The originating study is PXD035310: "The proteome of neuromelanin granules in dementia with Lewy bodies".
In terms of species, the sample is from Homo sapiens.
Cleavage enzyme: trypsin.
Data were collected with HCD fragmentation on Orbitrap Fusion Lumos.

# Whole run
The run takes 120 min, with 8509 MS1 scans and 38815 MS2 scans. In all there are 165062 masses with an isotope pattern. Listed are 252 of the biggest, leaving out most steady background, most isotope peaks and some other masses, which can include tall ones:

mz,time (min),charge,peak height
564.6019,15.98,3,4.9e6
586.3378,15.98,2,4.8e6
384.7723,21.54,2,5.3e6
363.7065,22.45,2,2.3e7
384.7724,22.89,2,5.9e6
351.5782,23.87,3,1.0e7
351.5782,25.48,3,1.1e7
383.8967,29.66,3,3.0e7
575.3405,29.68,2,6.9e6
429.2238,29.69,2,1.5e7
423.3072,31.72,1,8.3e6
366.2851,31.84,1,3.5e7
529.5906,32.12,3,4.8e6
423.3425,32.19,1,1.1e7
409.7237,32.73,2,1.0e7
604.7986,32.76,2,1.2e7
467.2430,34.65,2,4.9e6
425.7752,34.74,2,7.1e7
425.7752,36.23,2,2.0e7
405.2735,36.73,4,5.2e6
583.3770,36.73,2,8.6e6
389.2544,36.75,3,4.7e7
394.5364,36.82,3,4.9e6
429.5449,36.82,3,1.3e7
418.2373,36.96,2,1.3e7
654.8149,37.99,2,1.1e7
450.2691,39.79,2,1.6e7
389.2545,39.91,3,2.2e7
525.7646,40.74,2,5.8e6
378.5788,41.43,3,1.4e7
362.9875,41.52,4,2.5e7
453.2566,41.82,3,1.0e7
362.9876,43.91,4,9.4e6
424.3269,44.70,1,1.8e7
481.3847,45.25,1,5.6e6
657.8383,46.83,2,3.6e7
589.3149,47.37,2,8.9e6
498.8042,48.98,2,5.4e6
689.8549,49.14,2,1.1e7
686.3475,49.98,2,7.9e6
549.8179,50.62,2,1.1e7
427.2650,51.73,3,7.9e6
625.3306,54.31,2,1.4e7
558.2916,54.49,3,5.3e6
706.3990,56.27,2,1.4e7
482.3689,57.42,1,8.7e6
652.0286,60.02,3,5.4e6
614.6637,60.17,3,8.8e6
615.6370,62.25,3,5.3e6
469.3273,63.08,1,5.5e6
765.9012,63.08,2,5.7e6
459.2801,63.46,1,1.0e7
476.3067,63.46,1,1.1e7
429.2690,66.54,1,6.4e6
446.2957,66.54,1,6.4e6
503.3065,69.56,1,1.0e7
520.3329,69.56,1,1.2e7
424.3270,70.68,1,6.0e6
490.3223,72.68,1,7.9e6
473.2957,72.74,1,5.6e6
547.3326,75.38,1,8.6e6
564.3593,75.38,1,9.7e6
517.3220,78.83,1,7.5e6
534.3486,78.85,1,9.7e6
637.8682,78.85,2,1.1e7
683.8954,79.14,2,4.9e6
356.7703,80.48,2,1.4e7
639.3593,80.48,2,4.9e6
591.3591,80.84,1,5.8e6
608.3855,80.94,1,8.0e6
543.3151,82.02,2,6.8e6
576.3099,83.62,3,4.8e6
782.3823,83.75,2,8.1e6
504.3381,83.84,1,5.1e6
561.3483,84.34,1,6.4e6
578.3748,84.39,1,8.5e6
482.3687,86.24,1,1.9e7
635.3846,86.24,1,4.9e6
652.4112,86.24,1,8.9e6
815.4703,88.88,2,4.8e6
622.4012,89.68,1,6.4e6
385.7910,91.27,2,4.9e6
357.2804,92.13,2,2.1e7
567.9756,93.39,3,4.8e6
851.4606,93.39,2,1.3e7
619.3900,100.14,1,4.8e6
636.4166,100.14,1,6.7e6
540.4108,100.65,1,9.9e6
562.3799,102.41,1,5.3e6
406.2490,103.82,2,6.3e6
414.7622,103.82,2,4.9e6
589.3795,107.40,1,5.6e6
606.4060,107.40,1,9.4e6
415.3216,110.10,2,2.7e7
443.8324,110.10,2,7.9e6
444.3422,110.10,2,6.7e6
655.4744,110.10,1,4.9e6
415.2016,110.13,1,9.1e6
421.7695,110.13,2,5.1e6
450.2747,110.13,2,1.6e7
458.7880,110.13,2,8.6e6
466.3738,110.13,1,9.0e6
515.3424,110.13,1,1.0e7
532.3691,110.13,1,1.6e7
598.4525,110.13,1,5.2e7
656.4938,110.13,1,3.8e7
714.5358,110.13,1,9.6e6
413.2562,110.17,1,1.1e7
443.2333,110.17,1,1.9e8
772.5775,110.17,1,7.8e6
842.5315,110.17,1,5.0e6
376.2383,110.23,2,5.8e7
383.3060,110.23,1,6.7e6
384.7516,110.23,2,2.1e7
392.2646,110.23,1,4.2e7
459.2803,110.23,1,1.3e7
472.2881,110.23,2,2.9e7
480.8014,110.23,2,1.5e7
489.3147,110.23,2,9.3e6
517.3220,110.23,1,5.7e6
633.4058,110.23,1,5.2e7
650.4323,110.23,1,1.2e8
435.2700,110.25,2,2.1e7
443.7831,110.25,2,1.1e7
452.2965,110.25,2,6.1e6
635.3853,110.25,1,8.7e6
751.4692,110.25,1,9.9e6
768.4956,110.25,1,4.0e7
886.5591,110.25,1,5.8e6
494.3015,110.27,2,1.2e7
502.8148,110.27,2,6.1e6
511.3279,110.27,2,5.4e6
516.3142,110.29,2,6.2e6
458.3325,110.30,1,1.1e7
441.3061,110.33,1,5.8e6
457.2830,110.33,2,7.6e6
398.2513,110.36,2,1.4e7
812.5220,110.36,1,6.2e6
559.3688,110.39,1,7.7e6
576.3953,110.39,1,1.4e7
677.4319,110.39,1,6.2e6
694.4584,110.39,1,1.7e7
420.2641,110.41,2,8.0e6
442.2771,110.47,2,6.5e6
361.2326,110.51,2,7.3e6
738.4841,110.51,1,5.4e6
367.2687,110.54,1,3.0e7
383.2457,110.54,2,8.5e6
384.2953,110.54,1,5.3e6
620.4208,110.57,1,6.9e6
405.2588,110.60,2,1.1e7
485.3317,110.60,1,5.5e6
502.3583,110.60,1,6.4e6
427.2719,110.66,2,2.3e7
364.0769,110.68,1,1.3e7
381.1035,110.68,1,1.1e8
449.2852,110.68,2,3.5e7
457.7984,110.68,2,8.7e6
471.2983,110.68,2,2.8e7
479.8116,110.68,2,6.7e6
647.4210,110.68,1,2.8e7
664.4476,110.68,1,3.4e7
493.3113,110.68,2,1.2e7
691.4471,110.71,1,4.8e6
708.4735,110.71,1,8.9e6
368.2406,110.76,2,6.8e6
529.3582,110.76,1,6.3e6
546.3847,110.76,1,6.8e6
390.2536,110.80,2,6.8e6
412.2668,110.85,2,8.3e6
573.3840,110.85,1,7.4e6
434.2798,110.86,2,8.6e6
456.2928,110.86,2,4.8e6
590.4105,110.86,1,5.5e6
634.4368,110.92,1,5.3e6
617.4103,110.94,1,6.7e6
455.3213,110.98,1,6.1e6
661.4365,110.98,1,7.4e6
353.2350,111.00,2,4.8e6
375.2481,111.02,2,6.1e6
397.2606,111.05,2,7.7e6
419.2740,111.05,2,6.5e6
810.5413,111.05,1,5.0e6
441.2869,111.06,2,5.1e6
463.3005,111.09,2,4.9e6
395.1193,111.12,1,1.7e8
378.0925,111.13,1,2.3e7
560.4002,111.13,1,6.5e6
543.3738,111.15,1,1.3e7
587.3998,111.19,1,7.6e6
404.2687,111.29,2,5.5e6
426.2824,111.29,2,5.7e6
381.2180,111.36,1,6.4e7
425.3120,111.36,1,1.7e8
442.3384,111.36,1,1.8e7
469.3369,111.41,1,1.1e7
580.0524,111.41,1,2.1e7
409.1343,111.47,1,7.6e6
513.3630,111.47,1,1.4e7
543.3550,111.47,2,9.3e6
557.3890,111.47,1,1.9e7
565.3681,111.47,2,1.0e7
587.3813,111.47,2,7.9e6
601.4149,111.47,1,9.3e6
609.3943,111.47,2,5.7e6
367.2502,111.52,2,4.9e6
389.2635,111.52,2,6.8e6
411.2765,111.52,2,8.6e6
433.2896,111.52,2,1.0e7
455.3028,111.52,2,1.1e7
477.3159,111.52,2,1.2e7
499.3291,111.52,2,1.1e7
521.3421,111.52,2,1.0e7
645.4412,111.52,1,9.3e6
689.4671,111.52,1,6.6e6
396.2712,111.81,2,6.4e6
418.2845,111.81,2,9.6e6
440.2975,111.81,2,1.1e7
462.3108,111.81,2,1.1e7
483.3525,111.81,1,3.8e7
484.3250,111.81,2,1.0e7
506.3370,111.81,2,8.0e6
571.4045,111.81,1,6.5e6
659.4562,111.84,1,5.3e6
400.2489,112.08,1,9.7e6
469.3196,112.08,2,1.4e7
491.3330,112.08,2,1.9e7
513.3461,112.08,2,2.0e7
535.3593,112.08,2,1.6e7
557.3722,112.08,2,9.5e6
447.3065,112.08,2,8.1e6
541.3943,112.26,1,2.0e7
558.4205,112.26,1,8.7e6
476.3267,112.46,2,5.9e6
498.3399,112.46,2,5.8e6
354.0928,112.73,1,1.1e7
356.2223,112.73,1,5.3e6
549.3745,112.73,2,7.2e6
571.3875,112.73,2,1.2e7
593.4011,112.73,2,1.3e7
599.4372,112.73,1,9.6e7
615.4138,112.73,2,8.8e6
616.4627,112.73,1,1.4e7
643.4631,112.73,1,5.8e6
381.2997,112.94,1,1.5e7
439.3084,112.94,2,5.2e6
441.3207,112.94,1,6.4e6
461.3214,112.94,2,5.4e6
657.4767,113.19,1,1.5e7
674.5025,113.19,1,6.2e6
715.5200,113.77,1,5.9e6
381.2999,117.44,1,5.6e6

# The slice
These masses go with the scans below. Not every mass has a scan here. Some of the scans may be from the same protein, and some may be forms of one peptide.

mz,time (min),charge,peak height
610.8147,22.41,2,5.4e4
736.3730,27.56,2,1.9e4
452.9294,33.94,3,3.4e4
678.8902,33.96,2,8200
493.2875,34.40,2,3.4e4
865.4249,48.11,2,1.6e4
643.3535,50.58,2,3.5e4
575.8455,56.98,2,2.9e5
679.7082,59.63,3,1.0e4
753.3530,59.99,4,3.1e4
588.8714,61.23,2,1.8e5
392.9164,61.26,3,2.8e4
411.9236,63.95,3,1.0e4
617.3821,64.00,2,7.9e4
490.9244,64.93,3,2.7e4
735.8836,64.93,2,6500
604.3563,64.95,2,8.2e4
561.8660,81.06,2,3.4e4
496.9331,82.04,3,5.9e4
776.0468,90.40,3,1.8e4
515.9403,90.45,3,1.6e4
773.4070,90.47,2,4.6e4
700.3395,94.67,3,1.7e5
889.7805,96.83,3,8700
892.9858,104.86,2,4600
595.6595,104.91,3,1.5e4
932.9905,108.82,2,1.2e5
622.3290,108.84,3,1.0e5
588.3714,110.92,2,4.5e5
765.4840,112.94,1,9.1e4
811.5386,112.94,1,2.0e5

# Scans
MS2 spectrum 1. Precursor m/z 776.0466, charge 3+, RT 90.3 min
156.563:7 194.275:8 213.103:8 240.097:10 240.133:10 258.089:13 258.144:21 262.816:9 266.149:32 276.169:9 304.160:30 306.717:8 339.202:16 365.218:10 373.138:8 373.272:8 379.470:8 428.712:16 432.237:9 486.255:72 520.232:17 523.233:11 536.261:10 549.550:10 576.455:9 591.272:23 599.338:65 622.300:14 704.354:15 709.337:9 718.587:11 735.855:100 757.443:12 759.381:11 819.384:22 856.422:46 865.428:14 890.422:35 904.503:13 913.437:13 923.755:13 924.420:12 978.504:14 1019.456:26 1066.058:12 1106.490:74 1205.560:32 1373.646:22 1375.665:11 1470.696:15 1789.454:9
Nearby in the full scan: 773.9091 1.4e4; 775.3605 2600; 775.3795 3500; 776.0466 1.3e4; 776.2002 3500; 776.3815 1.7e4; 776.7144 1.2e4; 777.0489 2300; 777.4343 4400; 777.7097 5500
Assignment: [Carbamidomethyl]-LSVEIPC[Carbamidomethyl]PPAVSEADLATDER
P(correct): 0.70
Alternative assignments: n/a
Protein: Microtubule-associated protein 2 (MAP2, P11137), if the peptide is right
Assigned peaks:
| m/z | ion |
|---|---|
| 240.133 | b2-H2O |
| 258.089 | int. PC[Carbamidomethyl] |
| 258.144 | b2 |
| 266.149 | int. PPA |
| 304.160 | y2 |
| 339.202 | b3-H2O |
| 365.218 | int. PPAV |
| 486.255 | b4 |
| 520.232 | y4 |
| 523.233 | int. PC[Carbamidomethyl]PPA |
| 591.272 | y5 |
| 599.338 | b5 |
| 622.300 | int. PC[Carbamidomethyl]PPAV |
| 704.354 | y6 |
| 735.855 | y14²⁺ |
| 819.384 | y7 |
| 856.422 | b7 |
| 890.422 | y8 |
| 1019.456 | y9 |
| 1106.490 | y10 |
| 1205.560 | y11 |
| 1373.646 | y13 |
| 1470.696 | y14 |

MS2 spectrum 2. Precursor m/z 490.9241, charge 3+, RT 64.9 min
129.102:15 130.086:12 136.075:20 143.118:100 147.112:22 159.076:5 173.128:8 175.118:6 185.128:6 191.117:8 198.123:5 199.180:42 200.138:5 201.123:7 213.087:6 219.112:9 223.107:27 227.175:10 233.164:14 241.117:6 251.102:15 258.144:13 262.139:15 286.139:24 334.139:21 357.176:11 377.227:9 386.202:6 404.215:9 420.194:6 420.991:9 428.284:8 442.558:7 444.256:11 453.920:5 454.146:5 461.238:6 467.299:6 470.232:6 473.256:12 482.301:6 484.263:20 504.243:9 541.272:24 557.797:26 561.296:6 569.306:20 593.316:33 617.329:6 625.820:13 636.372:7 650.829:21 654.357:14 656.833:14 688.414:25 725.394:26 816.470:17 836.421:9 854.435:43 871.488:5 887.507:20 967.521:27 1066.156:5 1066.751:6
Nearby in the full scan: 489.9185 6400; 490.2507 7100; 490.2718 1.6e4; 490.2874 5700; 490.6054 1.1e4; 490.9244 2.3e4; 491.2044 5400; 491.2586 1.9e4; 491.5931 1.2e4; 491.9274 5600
Assignment: [Carbamidomethyl]-LDAFIEALHQEK
P(correct): 0.85
Alternative assignments: n/a
Protein: Dynamin-like GTPase OPA1, mitochondrial (OPA1, O60313)
Assigned peaks:
| m/z | ion |
|---|---|
| 129.102 | y1-H2O |
| 130.086 | y1-NH3 |
| 143.118 | a1 |
| 147.112 | y1 |
| 185.128 | int. AL |
| 191.117 | int. AF-CO |
| 219.112 | int. AF |
| 258.144 | a2 |
| 286.139 | b2 |
| 334.139 | int. DAF |
| 357.176 | b3 |
| 386.202 | y3-H2O |
| 404.215 | y3 |
| 461.238 | int. AFIE |
| 484.263 | y8²⁺ |
| 504.243 | b4 |
| 541.272 | y4 |
| 557.797 | y9²⁺ |
| 593.316 | y10²⁺ |
| 617.329 | b5 |
| 650.829 | y11²⁺ |
| 654.357 | y5 |
| 725.394 | y6 |
| 836.421 | y7-H2O |
| 854.435 | y7 |
| 967.521 | y8 |

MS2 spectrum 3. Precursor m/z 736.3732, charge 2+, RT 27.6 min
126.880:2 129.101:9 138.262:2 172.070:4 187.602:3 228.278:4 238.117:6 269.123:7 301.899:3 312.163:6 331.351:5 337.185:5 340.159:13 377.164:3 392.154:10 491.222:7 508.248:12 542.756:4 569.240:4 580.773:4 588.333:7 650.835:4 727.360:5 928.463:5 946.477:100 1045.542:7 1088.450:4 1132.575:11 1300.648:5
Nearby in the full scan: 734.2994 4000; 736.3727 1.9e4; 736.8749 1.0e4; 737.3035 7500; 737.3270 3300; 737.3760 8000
Assignment: [Carbamidomethyl]-GGPASVPSSSPGTSVK
P(correct): 0.40
Alternative assignments: n/a
Protein: Cytoplasmic dynein 1 light intermediate chain 2 (DYNC1LI2, O43237), if the peptide is right
Assigned peaks:
| m/z | ion |
|---|---|
| 129.101 | y1-H2O |
| 172.070 | b2 |
| 269.123 | b3 |
| 312.163 | a4 |
| 340.159 | b4 |
| 508.248 | b6-H2O |
| 588.333 | y6 |
| 650.835 | y14²⁺ |
| 727.360 | p-H2O²⁺ |
| 928.463 | y10-H2O |
| 946.477 | y10 |
| 1045.542 | y11 |
| 1132.575 | y12 |

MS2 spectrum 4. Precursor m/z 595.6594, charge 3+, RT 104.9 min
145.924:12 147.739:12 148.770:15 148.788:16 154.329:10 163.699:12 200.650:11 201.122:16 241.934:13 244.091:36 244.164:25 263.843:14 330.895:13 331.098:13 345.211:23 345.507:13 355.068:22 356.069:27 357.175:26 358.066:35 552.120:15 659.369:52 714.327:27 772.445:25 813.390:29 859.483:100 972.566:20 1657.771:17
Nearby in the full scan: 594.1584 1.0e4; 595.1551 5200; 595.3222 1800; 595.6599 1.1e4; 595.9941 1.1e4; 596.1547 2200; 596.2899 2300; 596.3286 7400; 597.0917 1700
Assignment: NEILDEVISLSQVTPK
P(correct): 0.99
Alternative assignments: n/a
Protein: Dynamin-like GTPase OPA1, mitochondrial (OPA1, O60313)
Assigned peaks:
| m/z | ion |
|---|---|
| 201.122 | int. IS |
| 244.091 | b2 |
| 244.164 | y2 |
| 345.211 | y3 |
| 357.175 | b3 |
| 659.369 | y6 |
| 714.327 | b6 |
| 772.445 | y7 |
| 813.390 | b7 |
| 859.483 | y8 |
| 972.566 | y9 |

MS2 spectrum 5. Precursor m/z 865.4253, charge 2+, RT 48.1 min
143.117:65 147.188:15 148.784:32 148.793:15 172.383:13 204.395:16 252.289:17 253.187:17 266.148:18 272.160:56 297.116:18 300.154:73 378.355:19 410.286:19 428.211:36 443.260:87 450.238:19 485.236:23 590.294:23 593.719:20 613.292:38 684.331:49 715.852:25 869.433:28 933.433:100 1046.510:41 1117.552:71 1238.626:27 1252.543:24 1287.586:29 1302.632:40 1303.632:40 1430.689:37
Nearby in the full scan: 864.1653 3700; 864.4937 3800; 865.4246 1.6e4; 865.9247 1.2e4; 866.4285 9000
Assignment: [Carbamidomethyl]-LEQGQAIDDLM[Oxidation]PAQK
P(correct): 0.70
Alternative assignments: n/a
Protein: Creatine kinase B-type (CKB, P12277), if the peptide is right
Assigned peaks:
| m/z | ion |
|---|---|
| 143.117 | a1 |
| 272.160 | a2 |
| 300.154 | b2 |
| 428.211 | b3 |
| 443.260 | y4 |
| 485.236 | b4 |
| 590.294 | y5 |
| 613.292 | b5 |
| 684.331 | b6 |
| 715.852 | y13²⁺ |
| 869.433 | y8-CH4SO |
| 933.433 | y8 |
| 1046.510 | y9 |
| 1117.552 | y10 |
| 1238.626 | y12-CH4SO |
| 1287.586 | b11 |
| 1302.632 | y12 |
| 1303.632 | y12 isotope |
| 1430.689 | y13 |

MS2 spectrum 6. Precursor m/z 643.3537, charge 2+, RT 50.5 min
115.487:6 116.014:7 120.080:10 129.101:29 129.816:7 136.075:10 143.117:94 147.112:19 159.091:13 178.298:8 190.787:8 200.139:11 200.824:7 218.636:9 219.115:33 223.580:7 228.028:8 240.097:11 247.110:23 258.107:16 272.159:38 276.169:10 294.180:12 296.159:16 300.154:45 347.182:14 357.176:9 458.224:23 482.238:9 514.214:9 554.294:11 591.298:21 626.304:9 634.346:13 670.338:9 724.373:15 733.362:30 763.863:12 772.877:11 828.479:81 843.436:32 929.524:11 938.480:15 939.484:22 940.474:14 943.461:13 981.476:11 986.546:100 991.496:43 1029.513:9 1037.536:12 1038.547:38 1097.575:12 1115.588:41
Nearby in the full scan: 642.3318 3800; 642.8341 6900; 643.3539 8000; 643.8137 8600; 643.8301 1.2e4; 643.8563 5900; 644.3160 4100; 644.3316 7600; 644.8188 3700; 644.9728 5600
Assignment: [Carbamidomethyl]-IEGTPLETIQK
P(correct): 0.70
Alternative assignments: n/a
Protein: NADH dehydrogenase [ubiquinone] 1 beta subcomplex subunit 3 (NDUFB3, O43676), if the peptide is right
Assigned peaks:
| m/z | ion |
|---|---|
| 129.101 | y1-H2O |
| 143.117 | a1 |
| 147.112 | y1 |
| 272.159 | a2 |
| 300.154 | b2 |
| 357.176 | b3 |
| 458.224 | b4 |
| 634.346 | p-H2O²⁺ |
| 828.479 | y7 |
| 929.524 | y8 |
| 986.546 | y9 |
| 1097.575 | y10-H2O |
| 1115.588 | y10 |

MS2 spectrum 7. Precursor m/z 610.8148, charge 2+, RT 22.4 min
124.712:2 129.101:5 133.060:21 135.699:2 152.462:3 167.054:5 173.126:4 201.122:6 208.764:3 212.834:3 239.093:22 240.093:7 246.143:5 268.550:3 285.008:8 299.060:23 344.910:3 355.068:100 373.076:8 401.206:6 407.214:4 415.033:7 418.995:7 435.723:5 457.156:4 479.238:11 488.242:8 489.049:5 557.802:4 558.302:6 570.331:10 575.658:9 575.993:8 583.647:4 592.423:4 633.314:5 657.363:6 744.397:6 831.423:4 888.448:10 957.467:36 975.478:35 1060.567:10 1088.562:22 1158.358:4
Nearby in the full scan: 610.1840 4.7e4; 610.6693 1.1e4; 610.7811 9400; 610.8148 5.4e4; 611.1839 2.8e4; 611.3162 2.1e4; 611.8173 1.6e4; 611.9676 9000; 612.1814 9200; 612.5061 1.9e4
Assignment: RLSNVSSSGSIN
P(correct): 0.99
Alternative assignments: n/a
Protein: Microtubule-associated protein 2 (MAP2, P11137)
Assigned peaks:
| m/z | ion |
|---|---|
| 133.060 | y1 |
| 246.143 | y2 |
| 407.214 | b8-H2O²⁺ |
| 435.723 | b9-H2O²⁺ |
| 479.238 | b10-H2O²⁺ |
| 488.242 | b10²⁺ |
| 570.331 | b5 |
| 657.363 | b6 |
| 744.397 | b7 |
| 831.423 | b8 |
| 888.448 | b9 |
| 957.467 | b10-H2O |
| 975.478 | b10 |
| 1060.567 | a11 |
| 1088.562 | b11 |

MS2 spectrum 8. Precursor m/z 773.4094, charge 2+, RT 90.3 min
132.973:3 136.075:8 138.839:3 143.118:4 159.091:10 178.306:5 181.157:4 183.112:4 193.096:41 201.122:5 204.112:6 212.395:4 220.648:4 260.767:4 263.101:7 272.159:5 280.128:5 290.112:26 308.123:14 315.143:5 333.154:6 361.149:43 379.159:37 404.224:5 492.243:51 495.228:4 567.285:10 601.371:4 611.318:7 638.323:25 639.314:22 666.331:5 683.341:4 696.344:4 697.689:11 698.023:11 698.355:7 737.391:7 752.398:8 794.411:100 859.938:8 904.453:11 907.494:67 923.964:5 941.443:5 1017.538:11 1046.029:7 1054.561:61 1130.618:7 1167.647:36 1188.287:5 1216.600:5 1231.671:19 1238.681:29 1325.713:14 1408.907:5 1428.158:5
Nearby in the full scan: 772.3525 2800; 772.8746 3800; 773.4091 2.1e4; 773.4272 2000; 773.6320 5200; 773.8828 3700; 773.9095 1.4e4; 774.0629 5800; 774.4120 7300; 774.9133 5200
Assignment: [Carbamidomethyl]-YSALFLGVAYGATR
P(correct): 0.90
Alternative assignments: n/a
Protein: ATP synthase F(0) complex subunit e, mitochondrial (ATP5ME, P56385)
Assigned peaks:
| m/z | ion |
|---|---|
| 136.075 | imm(Y) |
| 193.096 | a1 |
| 272.159 | int. SAL |
| 280.128 | a2 |
| 290.112 | b2-H2O |
| 308.123 | b2 |
| 361.149 | b3-H2O |
| 379.159 | b3 |
| 404.224 | y4 |
| 492.243 | b4 |
| 567.285 | y5 |
| 611.318 | a5 |
| 638.323 | y6 |
| 639.314 | b5 |
| 737.391 | y7 |
| 752.398 | b6 |
| 794.411 | y8 |
| 907.494 | y9 |
| 1054.561 | y10 |
| 1167.647 | y11 |
| 1238.681 | y12 |
| 1325.713 | y13 |

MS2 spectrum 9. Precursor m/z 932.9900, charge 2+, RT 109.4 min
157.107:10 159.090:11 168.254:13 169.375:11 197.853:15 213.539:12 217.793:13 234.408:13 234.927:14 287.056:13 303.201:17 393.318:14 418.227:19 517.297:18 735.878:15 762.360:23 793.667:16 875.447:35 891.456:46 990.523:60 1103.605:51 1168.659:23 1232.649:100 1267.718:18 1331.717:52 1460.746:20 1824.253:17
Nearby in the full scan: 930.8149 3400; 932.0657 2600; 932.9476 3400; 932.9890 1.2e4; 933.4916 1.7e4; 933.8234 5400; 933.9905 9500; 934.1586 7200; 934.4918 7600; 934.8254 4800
Assignment: LGFSEVELVQM[Oxidation]VVDGVK
P(correct): 0.99
Alternative assignments: n/a
Protein: Creatine kinase B-type (CKB, P12277)
Assigned peaks:
| m/z | ion |
|---|---|
| 303.201 | y3 |
| 418.227 | y4 |
| 517.297 | y5 |
| 762.360 | b7 |
| 875.447 | b8 |
| 891.456 | y8 |
| 990.523 | y9 |
| 1103.605 | y10 |
| 1232.649 | y11 |
| 1267.718 | y12-CH4SO |
| 1331.717 | y12 |
| 1460.746 | y13 |

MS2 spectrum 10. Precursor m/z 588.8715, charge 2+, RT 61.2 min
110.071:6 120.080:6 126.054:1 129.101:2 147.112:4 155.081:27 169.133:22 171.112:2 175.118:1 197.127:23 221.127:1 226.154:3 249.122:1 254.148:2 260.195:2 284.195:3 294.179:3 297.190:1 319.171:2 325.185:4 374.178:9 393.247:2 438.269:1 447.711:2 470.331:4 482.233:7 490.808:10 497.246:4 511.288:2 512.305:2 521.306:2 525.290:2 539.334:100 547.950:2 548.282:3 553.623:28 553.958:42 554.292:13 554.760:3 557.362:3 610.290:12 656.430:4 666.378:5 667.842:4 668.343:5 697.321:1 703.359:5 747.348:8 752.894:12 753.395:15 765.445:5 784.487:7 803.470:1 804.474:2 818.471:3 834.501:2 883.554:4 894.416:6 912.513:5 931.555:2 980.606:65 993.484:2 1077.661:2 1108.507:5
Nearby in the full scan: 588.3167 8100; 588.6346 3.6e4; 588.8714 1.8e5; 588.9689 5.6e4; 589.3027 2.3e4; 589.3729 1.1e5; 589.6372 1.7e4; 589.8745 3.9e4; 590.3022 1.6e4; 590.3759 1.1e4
Assignment: VPPVQVSPLIK
P(correct): 0.99
Alternative assignments: n/a
Protein: ATP synthase F(0) complex subunit e, mitochondrial (ATP5ME, P56385)
Assigned peaks:
| m/z | ion |
|---|---|
| 129.101 | y1-H2O |
| 147.112 | y1 |
| 169.133 | a2 |
| 197.127 | b2 |
| 260.195 | y2 |
| 294.179 | b3 |
| 325.185 | int. PVQ |
| 393.247 | b4 |
| 470.331 | y4 |
| 490.808 | y9²⁺ |
| 511.288 | int. PVQVS |
| 521.306 | b5 |
| 539.334 | y10²⁺ |
| 557.362 | y5 |
| 656.430 | y6 |
| 784.487 | y7 |
| 883.554 | y8 |
| 980.606 | y9 |
| 1077.661 | y10 |

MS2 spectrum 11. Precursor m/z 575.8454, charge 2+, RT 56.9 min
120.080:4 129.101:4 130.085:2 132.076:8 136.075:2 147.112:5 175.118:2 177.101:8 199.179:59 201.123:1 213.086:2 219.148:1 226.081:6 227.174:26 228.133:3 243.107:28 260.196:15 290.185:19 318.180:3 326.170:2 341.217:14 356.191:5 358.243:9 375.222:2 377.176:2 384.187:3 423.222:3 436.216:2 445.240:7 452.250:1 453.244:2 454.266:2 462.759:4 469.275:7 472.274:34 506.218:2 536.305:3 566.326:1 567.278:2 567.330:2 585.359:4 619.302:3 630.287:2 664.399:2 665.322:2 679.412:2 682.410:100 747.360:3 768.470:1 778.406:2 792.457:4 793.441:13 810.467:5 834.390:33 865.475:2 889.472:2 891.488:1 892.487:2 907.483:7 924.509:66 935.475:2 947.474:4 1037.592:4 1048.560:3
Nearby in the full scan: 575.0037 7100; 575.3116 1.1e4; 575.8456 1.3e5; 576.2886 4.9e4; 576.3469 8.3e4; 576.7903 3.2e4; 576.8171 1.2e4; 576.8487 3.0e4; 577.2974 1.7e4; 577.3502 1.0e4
Assignment: LINQPLPDLK
P(correct): 0.99
Alternative assignments: n/a
Protein: Microtubule-associated protein 2 (MAP2, P11137)
Assigned peaks:
| m/z | ion |
|---|---|
| 129.101 | y1-H2O |
| 130.085 | y1-NH3 |
| 147.112 | y1 |
| 199.179 | a2 |
| 213.086 | int. PD |
| 227.174 | b2 |
| 228.133 | int. IN |
| 243.107 | int. NQ |
| 260.196 | y2 |
| 326.170 | int. LPD |
| 341.217 | b3 |
| 356.191 | int. INQ |
| 375.222 | y3 |
| 423.222 | int. PLPD |
| 452.250 | b4-NH3 |
| 453.244 | int. INQP |
| 454.266 | y4-H2O |
| 462.759 | y8²⁺ |
| 469.275 | b4 |
| 472.274 | y4 |
| 536.305 | int. PLPDL |
| 566.326 | b5 |
| 567.330 | p-NH3²⁺ |
| 585.359 | y5 |
| 664.399 | y6-H2O |
| 679.412 | b6 |
| 682.410 | y6 |
| 792.457 | y7-H2O |
| 793.441 | y7-NH3 |
| 810.467 | y7 |
| 891.488 | b8 |
| 907.483 | y8-NH3 |
| 924.509 | y8 |
| 1037.592 | y9 |

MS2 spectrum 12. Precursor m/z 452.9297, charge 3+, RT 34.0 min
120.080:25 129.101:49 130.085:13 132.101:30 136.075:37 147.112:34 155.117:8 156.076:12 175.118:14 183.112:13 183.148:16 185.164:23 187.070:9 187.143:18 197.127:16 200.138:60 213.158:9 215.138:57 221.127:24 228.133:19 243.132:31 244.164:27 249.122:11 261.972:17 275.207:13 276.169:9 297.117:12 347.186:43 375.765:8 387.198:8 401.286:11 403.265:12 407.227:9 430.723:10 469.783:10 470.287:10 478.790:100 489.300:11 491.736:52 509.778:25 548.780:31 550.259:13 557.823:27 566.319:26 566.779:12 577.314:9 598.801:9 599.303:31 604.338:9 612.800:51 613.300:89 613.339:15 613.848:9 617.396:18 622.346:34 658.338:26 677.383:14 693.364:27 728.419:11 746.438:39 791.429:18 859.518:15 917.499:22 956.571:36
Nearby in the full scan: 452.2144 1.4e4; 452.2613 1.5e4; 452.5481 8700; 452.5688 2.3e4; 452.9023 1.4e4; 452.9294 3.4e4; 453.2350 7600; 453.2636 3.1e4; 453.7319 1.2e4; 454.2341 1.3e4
Assignment: IEGTPLETIQKK
P(correct): 0.99
Alternative assignments: n/a
Protein: NADH dehydrogenase [ubiquinone] 1 beta subcomplex subunit 3 (NDUFB3, O43676)
Assigned peaks:
| m/z | ion |
|---|---|
| 129.101 | y1-H2O |
| 130.085 | y1-NH3 |
| 147.112 | y1 |
| 215.138 | a2 |
| 243.132 | b2 |
| 275.207 | y2 |
| 403.265 | y3 |
| 469.783 | y8-H2O²⁺ |
| 470.287 | y8-H2O²⁺ isotope |
| 478.790 | y8²⁺ |
| 557.823 | y10²⁺ |
| 613.339 | y11-H2O²⁺ |
| 617.396 | y5 |
| 622.346 | y11²⁺ |
| 728.419 | y6-H2O |
| 746.438 | y6 |
| 859.518 | y7 |
| 956.571 | y8 |

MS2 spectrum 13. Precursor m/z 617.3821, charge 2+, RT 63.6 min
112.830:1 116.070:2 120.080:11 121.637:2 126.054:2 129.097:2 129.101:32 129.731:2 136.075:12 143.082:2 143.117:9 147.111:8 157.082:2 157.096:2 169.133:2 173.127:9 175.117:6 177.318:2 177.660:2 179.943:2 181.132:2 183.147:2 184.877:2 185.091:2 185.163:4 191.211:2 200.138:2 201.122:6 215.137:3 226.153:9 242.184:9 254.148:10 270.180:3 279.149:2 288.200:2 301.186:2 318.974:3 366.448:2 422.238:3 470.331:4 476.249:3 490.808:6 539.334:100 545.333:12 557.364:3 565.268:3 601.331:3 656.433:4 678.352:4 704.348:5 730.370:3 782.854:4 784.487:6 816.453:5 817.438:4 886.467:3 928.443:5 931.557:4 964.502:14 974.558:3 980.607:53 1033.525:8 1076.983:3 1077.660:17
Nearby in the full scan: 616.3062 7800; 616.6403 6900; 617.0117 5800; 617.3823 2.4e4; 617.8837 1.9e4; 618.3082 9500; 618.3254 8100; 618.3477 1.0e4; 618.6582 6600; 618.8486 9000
Against scan 10, this peptide measures about 57.02 Da heavier. Recurring here: that scan's y4, y5, y6, y7, y9, y9²⁺, y10 and y10²⁺. Shifted by that mass: scan 10's b2 to 254.148.
Assignment: [Carbamidomethyl]-VPPVQVSPLIK
P(correct): 0.85
Alternative assignments: n/a
Protein: ATP synthase F(0) complex subunit e, mitochondrial (ATP5ME, P56385)
Assigned peaks:
| m/z | ion |
|---|---|
| 129.101 | a1 |
| 147.111 | y1 |
| 157.096 | b1 |
| 185.091 | int. SP |
| 226.153 | a2 |
| 242.184 | y2-H2O |
| 254.148 | b2 |
| 270.180 | y5-H2O²⁺ |
| 422.238 | int. PPVQ |
| 470.331 | y4 |
| 490.808 | y9²⁺ |
| 539.334 | y10²⁺ |
| 557.364 | y5 |
| 656.433 | y6 |
| 784.487 | y7 |
| 974.558 | b9 |
| 980.607 | y9 |
| 1077.660 | y10 |

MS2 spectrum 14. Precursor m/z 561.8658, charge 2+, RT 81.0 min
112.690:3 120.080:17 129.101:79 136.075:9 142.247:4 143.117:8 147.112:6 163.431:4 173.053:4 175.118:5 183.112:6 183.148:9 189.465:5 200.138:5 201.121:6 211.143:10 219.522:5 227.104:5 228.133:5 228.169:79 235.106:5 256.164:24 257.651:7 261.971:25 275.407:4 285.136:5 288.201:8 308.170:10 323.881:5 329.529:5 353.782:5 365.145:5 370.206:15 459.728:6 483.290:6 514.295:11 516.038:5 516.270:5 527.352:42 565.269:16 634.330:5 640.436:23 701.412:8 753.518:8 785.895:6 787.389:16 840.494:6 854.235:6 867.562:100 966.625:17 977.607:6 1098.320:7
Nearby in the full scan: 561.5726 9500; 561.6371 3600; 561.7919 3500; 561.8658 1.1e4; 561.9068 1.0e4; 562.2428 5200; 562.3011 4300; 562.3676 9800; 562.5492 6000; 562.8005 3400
Assignment: [Carbamidomethyl]-VVNIIPVIAK
P(correct): 0.85
Alternative assignments: n/a
Protein: Neuronal-specific septin-3 (SEPTIN3, Q9UH03)
Assigned peaks:
| m/z | ion |
|---|---|
| 129.101 | a1 |
| 147.112 | y1 |
| 183.148 | int. IP-CO |
| 200.138 | y2-H2O |
| 201.121 | y2-NH3 |
| 211.143 | int. IP |
| 228.133 | int. NI |
| 228.169 | a2 |
| 256.164 | b2 |
| 370.206 | b3 |
| 483.290 | b4 |
| 527.352 | y5 |
| 640.436 | y6 |
| 753.518 | y7 |
| 867.562 | y8 |
| 966.625 | y9 |

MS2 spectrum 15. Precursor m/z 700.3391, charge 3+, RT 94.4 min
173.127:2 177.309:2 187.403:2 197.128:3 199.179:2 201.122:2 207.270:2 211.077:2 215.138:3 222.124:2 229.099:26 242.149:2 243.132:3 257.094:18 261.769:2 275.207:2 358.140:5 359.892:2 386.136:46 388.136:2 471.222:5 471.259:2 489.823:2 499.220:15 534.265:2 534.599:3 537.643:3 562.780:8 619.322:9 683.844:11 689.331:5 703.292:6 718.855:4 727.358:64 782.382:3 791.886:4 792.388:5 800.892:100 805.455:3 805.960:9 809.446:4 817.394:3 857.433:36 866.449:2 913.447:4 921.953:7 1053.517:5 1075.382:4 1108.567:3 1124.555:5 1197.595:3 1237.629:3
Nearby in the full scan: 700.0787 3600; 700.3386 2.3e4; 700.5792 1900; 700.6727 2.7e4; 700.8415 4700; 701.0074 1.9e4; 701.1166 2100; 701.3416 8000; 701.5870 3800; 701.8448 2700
Assignment: unassigned

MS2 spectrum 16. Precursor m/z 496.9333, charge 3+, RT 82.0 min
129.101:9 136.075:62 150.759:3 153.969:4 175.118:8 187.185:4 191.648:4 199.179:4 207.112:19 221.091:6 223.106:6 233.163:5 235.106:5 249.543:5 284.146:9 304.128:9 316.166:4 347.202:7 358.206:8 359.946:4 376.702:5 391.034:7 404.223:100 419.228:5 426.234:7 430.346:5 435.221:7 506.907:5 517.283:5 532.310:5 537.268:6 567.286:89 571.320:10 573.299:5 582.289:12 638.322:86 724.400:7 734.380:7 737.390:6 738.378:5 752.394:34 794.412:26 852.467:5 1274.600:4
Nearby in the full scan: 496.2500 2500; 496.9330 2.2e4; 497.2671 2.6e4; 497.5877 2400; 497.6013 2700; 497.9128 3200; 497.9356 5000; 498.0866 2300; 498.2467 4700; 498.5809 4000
Against scan 8, the neutral mass is about 57.03 Da lighter. Recurring here: scan 8's y4, y5, y6, y7 and y8. Moved by the same mass: scan 8's b4 to 435.221, b5 to 582.289.
Assignment: YSALFLGVAYGATR
P(correct): 0.99
Alternative assignments: n/a
Protein: ATP synthase F(0) complex subunit e, mitochondrial (ATP5ME, P56385)
Assigned peaks:
| m/z | ion |
|---|---|
| 136.075 | imm(Y) |
| 175.118 | y1 |
| 207.112 | int. AY-CO |
| 221.091 | int. YG |
| 223.106 | a2 |
| 235.106 | int. AY |
| 284.146 | y5²⁺ |
| 304.128 | b3-H2O |
| 347.202 | y3 |
| 404.223 | y4 |
| 419.228 | int. SALF |
| 435.221 | b4 |
| 567.286 | y5 |
| 582.289 | b5 |
| 638.322 | y6 |
| 724.400 | a7 |
| 734.380 | b7-H2O |
| 737.390 | y7 |
| 752.394 | b7 |
| 794.412 | y8 |

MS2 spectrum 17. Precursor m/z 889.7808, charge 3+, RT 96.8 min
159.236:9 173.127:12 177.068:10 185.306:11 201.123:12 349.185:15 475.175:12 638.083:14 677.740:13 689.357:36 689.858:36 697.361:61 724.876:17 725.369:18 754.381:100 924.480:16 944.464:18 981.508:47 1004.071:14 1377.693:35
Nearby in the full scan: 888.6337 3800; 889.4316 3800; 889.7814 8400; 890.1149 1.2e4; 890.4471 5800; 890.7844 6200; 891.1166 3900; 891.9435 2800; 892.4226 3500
Assignment: SIELDGTFVGAEAPGELGGLGPGPAEAR
P(correct): 0.90
Alternative assignments: n/a
Protein: Sodium/calcium exchanger 2 (SLC8A2, Q9UPR5)
Assigned peaks:
| m/z | ion |
|---|---|
| 173.127 | a2 |
| 201.123 | b2 |
| 349.185 | y7²⁺ |
| 689.357 | y15²⁺ |
| 689.858 | y15²⁺ isotope |
| 697.361 | y7 |
| 724.876 | y16²⁺ |
| 754.381 | y8 |
| 924.480 | y10 |
| 944.464 | b9-H2O |
| 981.508 | y11 |

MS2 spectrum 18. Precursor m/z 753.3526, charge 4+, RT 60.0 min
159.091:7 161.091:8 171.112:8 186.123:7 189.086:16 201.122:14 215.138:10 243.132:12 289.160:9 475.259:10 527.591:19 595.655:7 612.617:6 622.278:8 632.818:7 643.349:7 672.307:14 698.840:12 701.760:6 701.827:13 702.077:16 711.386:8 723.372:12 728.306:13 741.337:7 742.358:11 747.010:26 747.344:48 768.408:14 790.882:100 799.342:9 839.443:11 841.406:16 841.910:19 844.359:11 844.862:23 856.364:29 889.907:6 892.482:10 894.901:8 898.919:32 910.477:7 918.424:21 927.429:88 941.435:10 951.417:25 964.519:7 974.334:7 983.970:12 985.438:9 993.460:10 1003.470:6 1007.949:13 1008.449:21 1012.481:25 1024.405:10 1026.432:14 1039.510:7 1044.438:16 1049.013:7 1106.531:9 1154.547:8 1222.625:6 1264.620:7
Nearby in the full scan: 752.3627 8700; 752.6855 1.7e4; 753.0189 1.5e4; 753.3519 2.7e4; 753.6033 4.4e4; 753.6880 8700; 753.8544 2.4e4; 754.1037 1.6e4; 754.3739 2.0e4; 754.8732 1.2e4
Assignment: STPTAEAEEAGIGDTPSLEDEAAGHVTQAR
P(correct): 0.99
Alternative assignments: n/a
Protein: a variant or close relative of Microtubule-associated protein tau (MAPT, P10636)
Assigned peaks:
| m/z | ion |
|---|---|
| 161.091 | a2 |
| 171.112 | int. GI |
| 189.086 | b2 |
| 201.122 | int. SL |
| 215.138 | int. LE-CO |
| 243.132 | int. LE |
| 475.259 | y4 |
| 527.591 | y15³⁺ |
| 698.840 | y13²⁺ |
| 711.386 | y6 |
| 742.358 | y14²⁺ |
| 768.408 | y7 |
| 790.882 | y15²⁺ |
| 839.443 | y8 |
| 841.406 | y16²⁺ |
| 841.910 | y16²⁺ isotope |
| 889.907 | y17-H2O²⁺ |
| 898.919 | y17²⁺ |
| 910.477 | y9 |
| 918.424 | y18-H2O²⁺ |
| 927.429 | y18²⁺ |
| 941.435 | y28³⁺ |
| 983.970 | y19²⁺ |
| 1003.470 | y20-H2O²⁺ |
| 1012.481 | y20²⁺ |
| 1026.432 | b11-H2O |
| 1044.438 | b11 |
| 1154.547 | y11 |

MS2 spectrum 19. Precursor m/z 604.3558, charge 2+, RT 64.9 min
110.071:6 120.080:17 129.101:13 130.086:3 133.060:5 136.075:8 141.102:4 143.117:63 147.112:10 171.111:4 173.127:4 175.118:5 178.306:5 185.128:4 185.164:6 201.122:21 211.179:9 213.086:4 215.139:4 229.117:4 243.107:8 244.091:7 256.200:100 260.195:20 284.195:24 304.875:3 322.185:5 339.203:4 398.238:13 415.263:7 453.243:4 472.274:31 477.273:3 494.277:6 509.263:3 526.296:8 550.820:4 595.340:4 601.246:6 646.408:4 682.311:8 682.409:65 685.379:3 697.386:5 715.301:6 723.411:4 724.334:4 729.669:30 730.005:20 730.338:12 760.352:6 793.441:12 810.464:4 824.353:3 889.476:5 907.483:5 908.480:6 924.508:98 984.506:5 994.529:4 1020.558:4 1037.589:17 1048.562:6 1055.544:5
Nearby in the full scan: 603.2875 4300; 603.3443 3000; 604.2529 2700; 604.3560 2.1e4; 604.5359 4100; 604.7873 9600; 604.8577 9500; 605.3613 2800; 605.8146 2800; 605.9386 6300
Against scan 11, this peptide measures about 57.02 Da heavier. Shared peaks include that scan's y1, y2, y4, y6, y7, y8 and y9. Shifted by that mass: that scan's b2 to 284.195, b3 to 398.238, b4 to 526.296.
Assignment: [Carbamidomethyl]-LINQPLPDLK
P(correct): 0.80
Alternative assignments: n/a
Protein: Microtubule-associated protein 2 (MAP2, P11137), if the peptide is right
Assigned peaks:
| m/z | ion |
|---|---|
| 129.101 | y1-H2O |
| 130.086 | y1-NH3 |
| 143.117 | a1 |
| 147.112 | y1 |
| 171.111 | b1 |
| 201.122 | int. DL-CO |
| 213.086 | int. PD |
| 229.117 | int. DL |
| 243.107 | int. NQ |
| 256.200 | a2 |
| 260.195 | y2 |
| 284.195 | b2 |
| 339.203 | int. QPL |
| 398.238 | b3 |
| 453.243 | int. INQP |
| 472.274 | y4 |
| 509.263 | b4-NH3 |
| 526.296 | b4 |
| 682.409 | y6 |
| 793.441 | y7-NH3 |
| 810.464 | y7 |
| 907.483 | y8-NH3 |
| 908.480 | y8-NH3 isotope |
| 924.508 | y8 |
| 1020.558 | y9-NH3 |
| 1037.589 | y9 |

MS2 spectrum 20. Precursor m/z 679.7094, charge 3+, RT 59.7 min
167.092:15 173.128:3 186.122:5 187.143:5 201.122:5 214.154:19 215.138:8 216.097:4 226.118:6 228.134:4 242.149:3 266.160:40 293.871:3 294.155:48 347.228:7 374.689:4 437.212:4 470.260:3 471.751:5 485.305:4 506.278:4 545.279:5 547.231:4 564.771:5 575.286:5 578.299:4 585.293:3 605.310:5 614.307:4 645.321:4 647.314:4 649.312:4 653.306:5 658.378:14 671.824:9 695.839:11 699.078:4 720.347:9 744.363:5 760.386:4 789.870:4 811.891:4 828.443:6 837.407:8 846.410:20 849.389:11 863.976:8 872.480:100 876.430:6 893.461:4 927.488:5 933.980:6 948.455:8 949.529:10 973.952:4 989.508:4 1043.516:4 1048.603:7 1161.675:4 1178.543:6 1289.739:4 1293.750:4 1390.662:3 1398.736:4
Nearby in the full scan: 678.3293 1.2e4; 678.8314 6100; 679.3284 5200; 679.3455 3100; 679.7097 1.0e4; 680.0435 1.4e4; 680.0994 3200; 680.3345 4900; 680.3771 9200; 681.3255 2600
Assignment: [Carbamidomethyl]-HVPGGGSVQIVYKPVDLSK
P(correct): 0.25
Alternative assignments: H[Carbamidomethyl]VPGGGSVQIVYKPVDLSK - 0.15
Protein: Microtubule-associated protein tau (MAPT, P10636), if the peptide is right
Assigned peaks, assuming the first:
| m/z | ion |
|---|---|
| 167.092 | a1 |
| 173.128 | int. LS-CO |
| 201.122 | int. LS |
| 214.154 | int. QI-CO |
| 228.134 | int. VQ |
| 242.149 | int. QI |
| 266.160 | a2 |
| 294.155 | b2 |
| 347.228 | y3 |
| 374.689 | b8²⁺ |
| 658.378 | y6 |
| 863.976 | y17-NH3²⁺ |
| 872.480 | y17²⁺ |
| 876.430 | b9 |
| 949.529 | y8 |
| 989.508 | b10 |
| 1048.603 | y9 |
| 1161.675 | y10 |
| 1289.739 | y11 |

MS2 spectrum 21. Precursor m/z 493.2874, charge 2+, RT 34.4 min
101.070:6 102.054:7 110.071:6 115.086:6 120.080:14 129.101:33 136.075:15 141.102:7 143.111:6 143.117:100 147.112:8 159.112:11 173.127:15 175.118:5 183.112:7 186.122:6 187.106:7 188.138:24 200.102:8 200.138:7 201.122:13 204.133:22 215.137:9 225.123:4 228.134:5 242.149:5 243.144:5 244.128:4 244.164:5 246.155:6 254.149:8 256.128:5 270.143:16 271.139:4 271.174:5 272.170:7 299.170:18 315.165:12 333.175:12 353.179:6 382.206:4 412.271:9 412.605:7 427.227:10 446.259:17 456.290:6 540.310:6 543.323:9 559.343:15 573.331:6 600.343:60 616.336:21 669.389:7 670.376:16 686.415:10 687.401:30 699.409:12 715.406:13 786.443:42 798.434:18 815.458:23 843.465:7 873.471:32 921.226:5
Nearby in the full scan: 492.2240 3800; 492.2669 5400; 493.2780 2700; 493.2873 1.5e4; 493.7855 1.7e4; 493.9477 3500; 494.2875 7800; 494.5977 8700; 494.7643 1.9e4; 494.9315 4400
Assignment: [Carbamidomethyl]-IQQIIEGK
P(correct): 0.85
Alternative assignments: n/a
Protein: Dynamin-like GTPase OPA1, mitochondrial (OPA1, O60313)
Assigned peaks:
| m/z | ion |
|---|---|
| 101.070 | imm(Q) |
| 102.054 | imm(E) |
| 129.101 | y1-H2O |
| 143.117 | a1 |
| 147.112 | y1 |
| 186.122 | y2-H2O |
| 187.106 | y2-NH3 |
| 204.133 | y2 |
| 271.174 | a2 |
| 299.170 | b2 |
| 315.165 | y3-H2O |
| 333.175 | y3 |
| 427.227 | b3 |
| 446.259 | y4 |
| 540.310 | b4 |
| 559.343 | y5 |
| 669.389 | y6-H2O |
| 670.376 | y6-NH3 |
| 687.401 | y6 |
| 798.434 | y7-NH3 |
| 815.458 | y7 |

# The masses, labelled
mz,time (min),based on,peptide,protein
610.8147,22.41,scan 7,RLSNVSSSGSIN,MAP2
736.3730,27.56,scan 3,[Carbamidomethyl]-GGPASVPSSSPGTSVK (only a guess),"DYNC1LI2, if the peptide is right"
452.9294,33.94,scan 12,IEGTPLETIQKK,NDUFB3
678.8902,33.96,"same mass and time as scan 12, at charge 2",IEGTPLETIQKK,NDUFB3
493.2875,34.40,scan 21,[Carbamidomethyl]-IQQIIEGK,OPA1
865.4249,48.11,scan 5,[Carbamidomethyl]-LEQGQAIDDLM[Oxidation]PAQK (uncertain),"CKB, if the peptide is right"
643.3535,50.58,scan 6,[Carbamidomethyl]-IEGTPLETIQK (uncertain),"NDUFB3, if the peptide is right"
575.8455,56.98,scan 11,LINQPLPDLK,MAP2
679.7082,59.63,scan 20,[Carbamidomethyl]-HVPGGGSVQIVYKPVDLSK (only a guess),"MAPT, if the peptide is right"
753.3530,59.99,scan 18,STPTAEAEEAGIGDTPSLEDEAAGHVTQAR,a variant or close relative of MAPT
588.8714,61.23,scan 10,VPPVQVSPLIK,ATP5ME
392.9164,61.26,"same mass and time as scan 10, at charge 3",VPPVQVSPLIK,ATP5ME
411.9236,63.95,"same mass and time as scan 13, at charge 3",[Carbamidomethyl]-VPPVQVSPLIK,ATP5ME
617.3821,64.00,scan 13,[Carbamidomethyl]-VPPVQVSPLIK,ATP5ME
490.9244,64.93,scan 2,[Carbamidomethyl]-LDAFIEALHQEK,OPA1
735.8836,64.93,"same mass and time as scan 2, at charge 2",[Carbamidomethyl]-LDAFIEALHQEK,OPA1
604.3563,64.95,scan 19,[Carbamidomethyl]-LINQPLPDLK (uncertain),"MAP2, if the peptide is right"
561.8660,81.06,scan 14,[Carbamidomethyl]-VVNIIPVIAK,SEPTIN3
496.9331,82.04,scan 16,YSALFLGVAYGATR,ATP5ME
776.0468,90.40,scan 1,[Carbamidomethyl]-LSVEIPC[Carbamidomethyl]PPAVSEADLATDER (uncertain),"MAP2, if the peptide is right"
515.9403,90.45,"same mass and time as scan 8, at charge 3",[Carbamidomethyl]-YSALFLGVAYGATR,ATP5ME
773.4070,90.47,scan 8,[Carbamidomethyl]-YSALFLGVAYGATR,ATP5ME
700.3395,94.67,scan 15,unknown,-
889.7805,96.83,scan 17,SIELDGTFVGAEAPGELGGLGPGPAEAR,SLC8A2
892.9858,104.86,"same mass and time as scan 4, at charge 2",NEILDEVISLSQVTPK,OPA1
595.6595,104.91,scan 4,NEILDEVISLSQVTPK,OPA1
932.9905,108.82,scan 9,LGFSEVELVQM[Oxidation]VVDGVK,CKB
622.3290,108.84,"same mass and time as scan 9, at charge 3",LGFSEVELVQM[Oxidation]VVDGVK,CKB
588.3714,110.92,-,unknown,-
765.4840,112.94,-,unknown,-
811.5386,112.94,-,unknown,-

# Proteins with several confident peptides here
- Scans 2, 4 and 21: 3 peptides of Dynamin-like GTPase OPA1, mitochondrial (OPA1, O60313). These scans cover residues 482-489, 599-614 and 949-960 of its 960 residues.
- Scans 7 and 11: 2 peptides of Microtubule-associated protein 2 (MAP2, P11137). These scans cover residues 1662-1671 and 1793-1804 of its 1827 residues. Scans 1 and 19 may belong here too.
- Scans 8, 10, 13 and 16: 2 peptides of ATP synthase F(0) complex subunit e, mitochondrial (ATP5ME, P56385). These scans cover residues 2-12 and 16-29 of its 69 residues.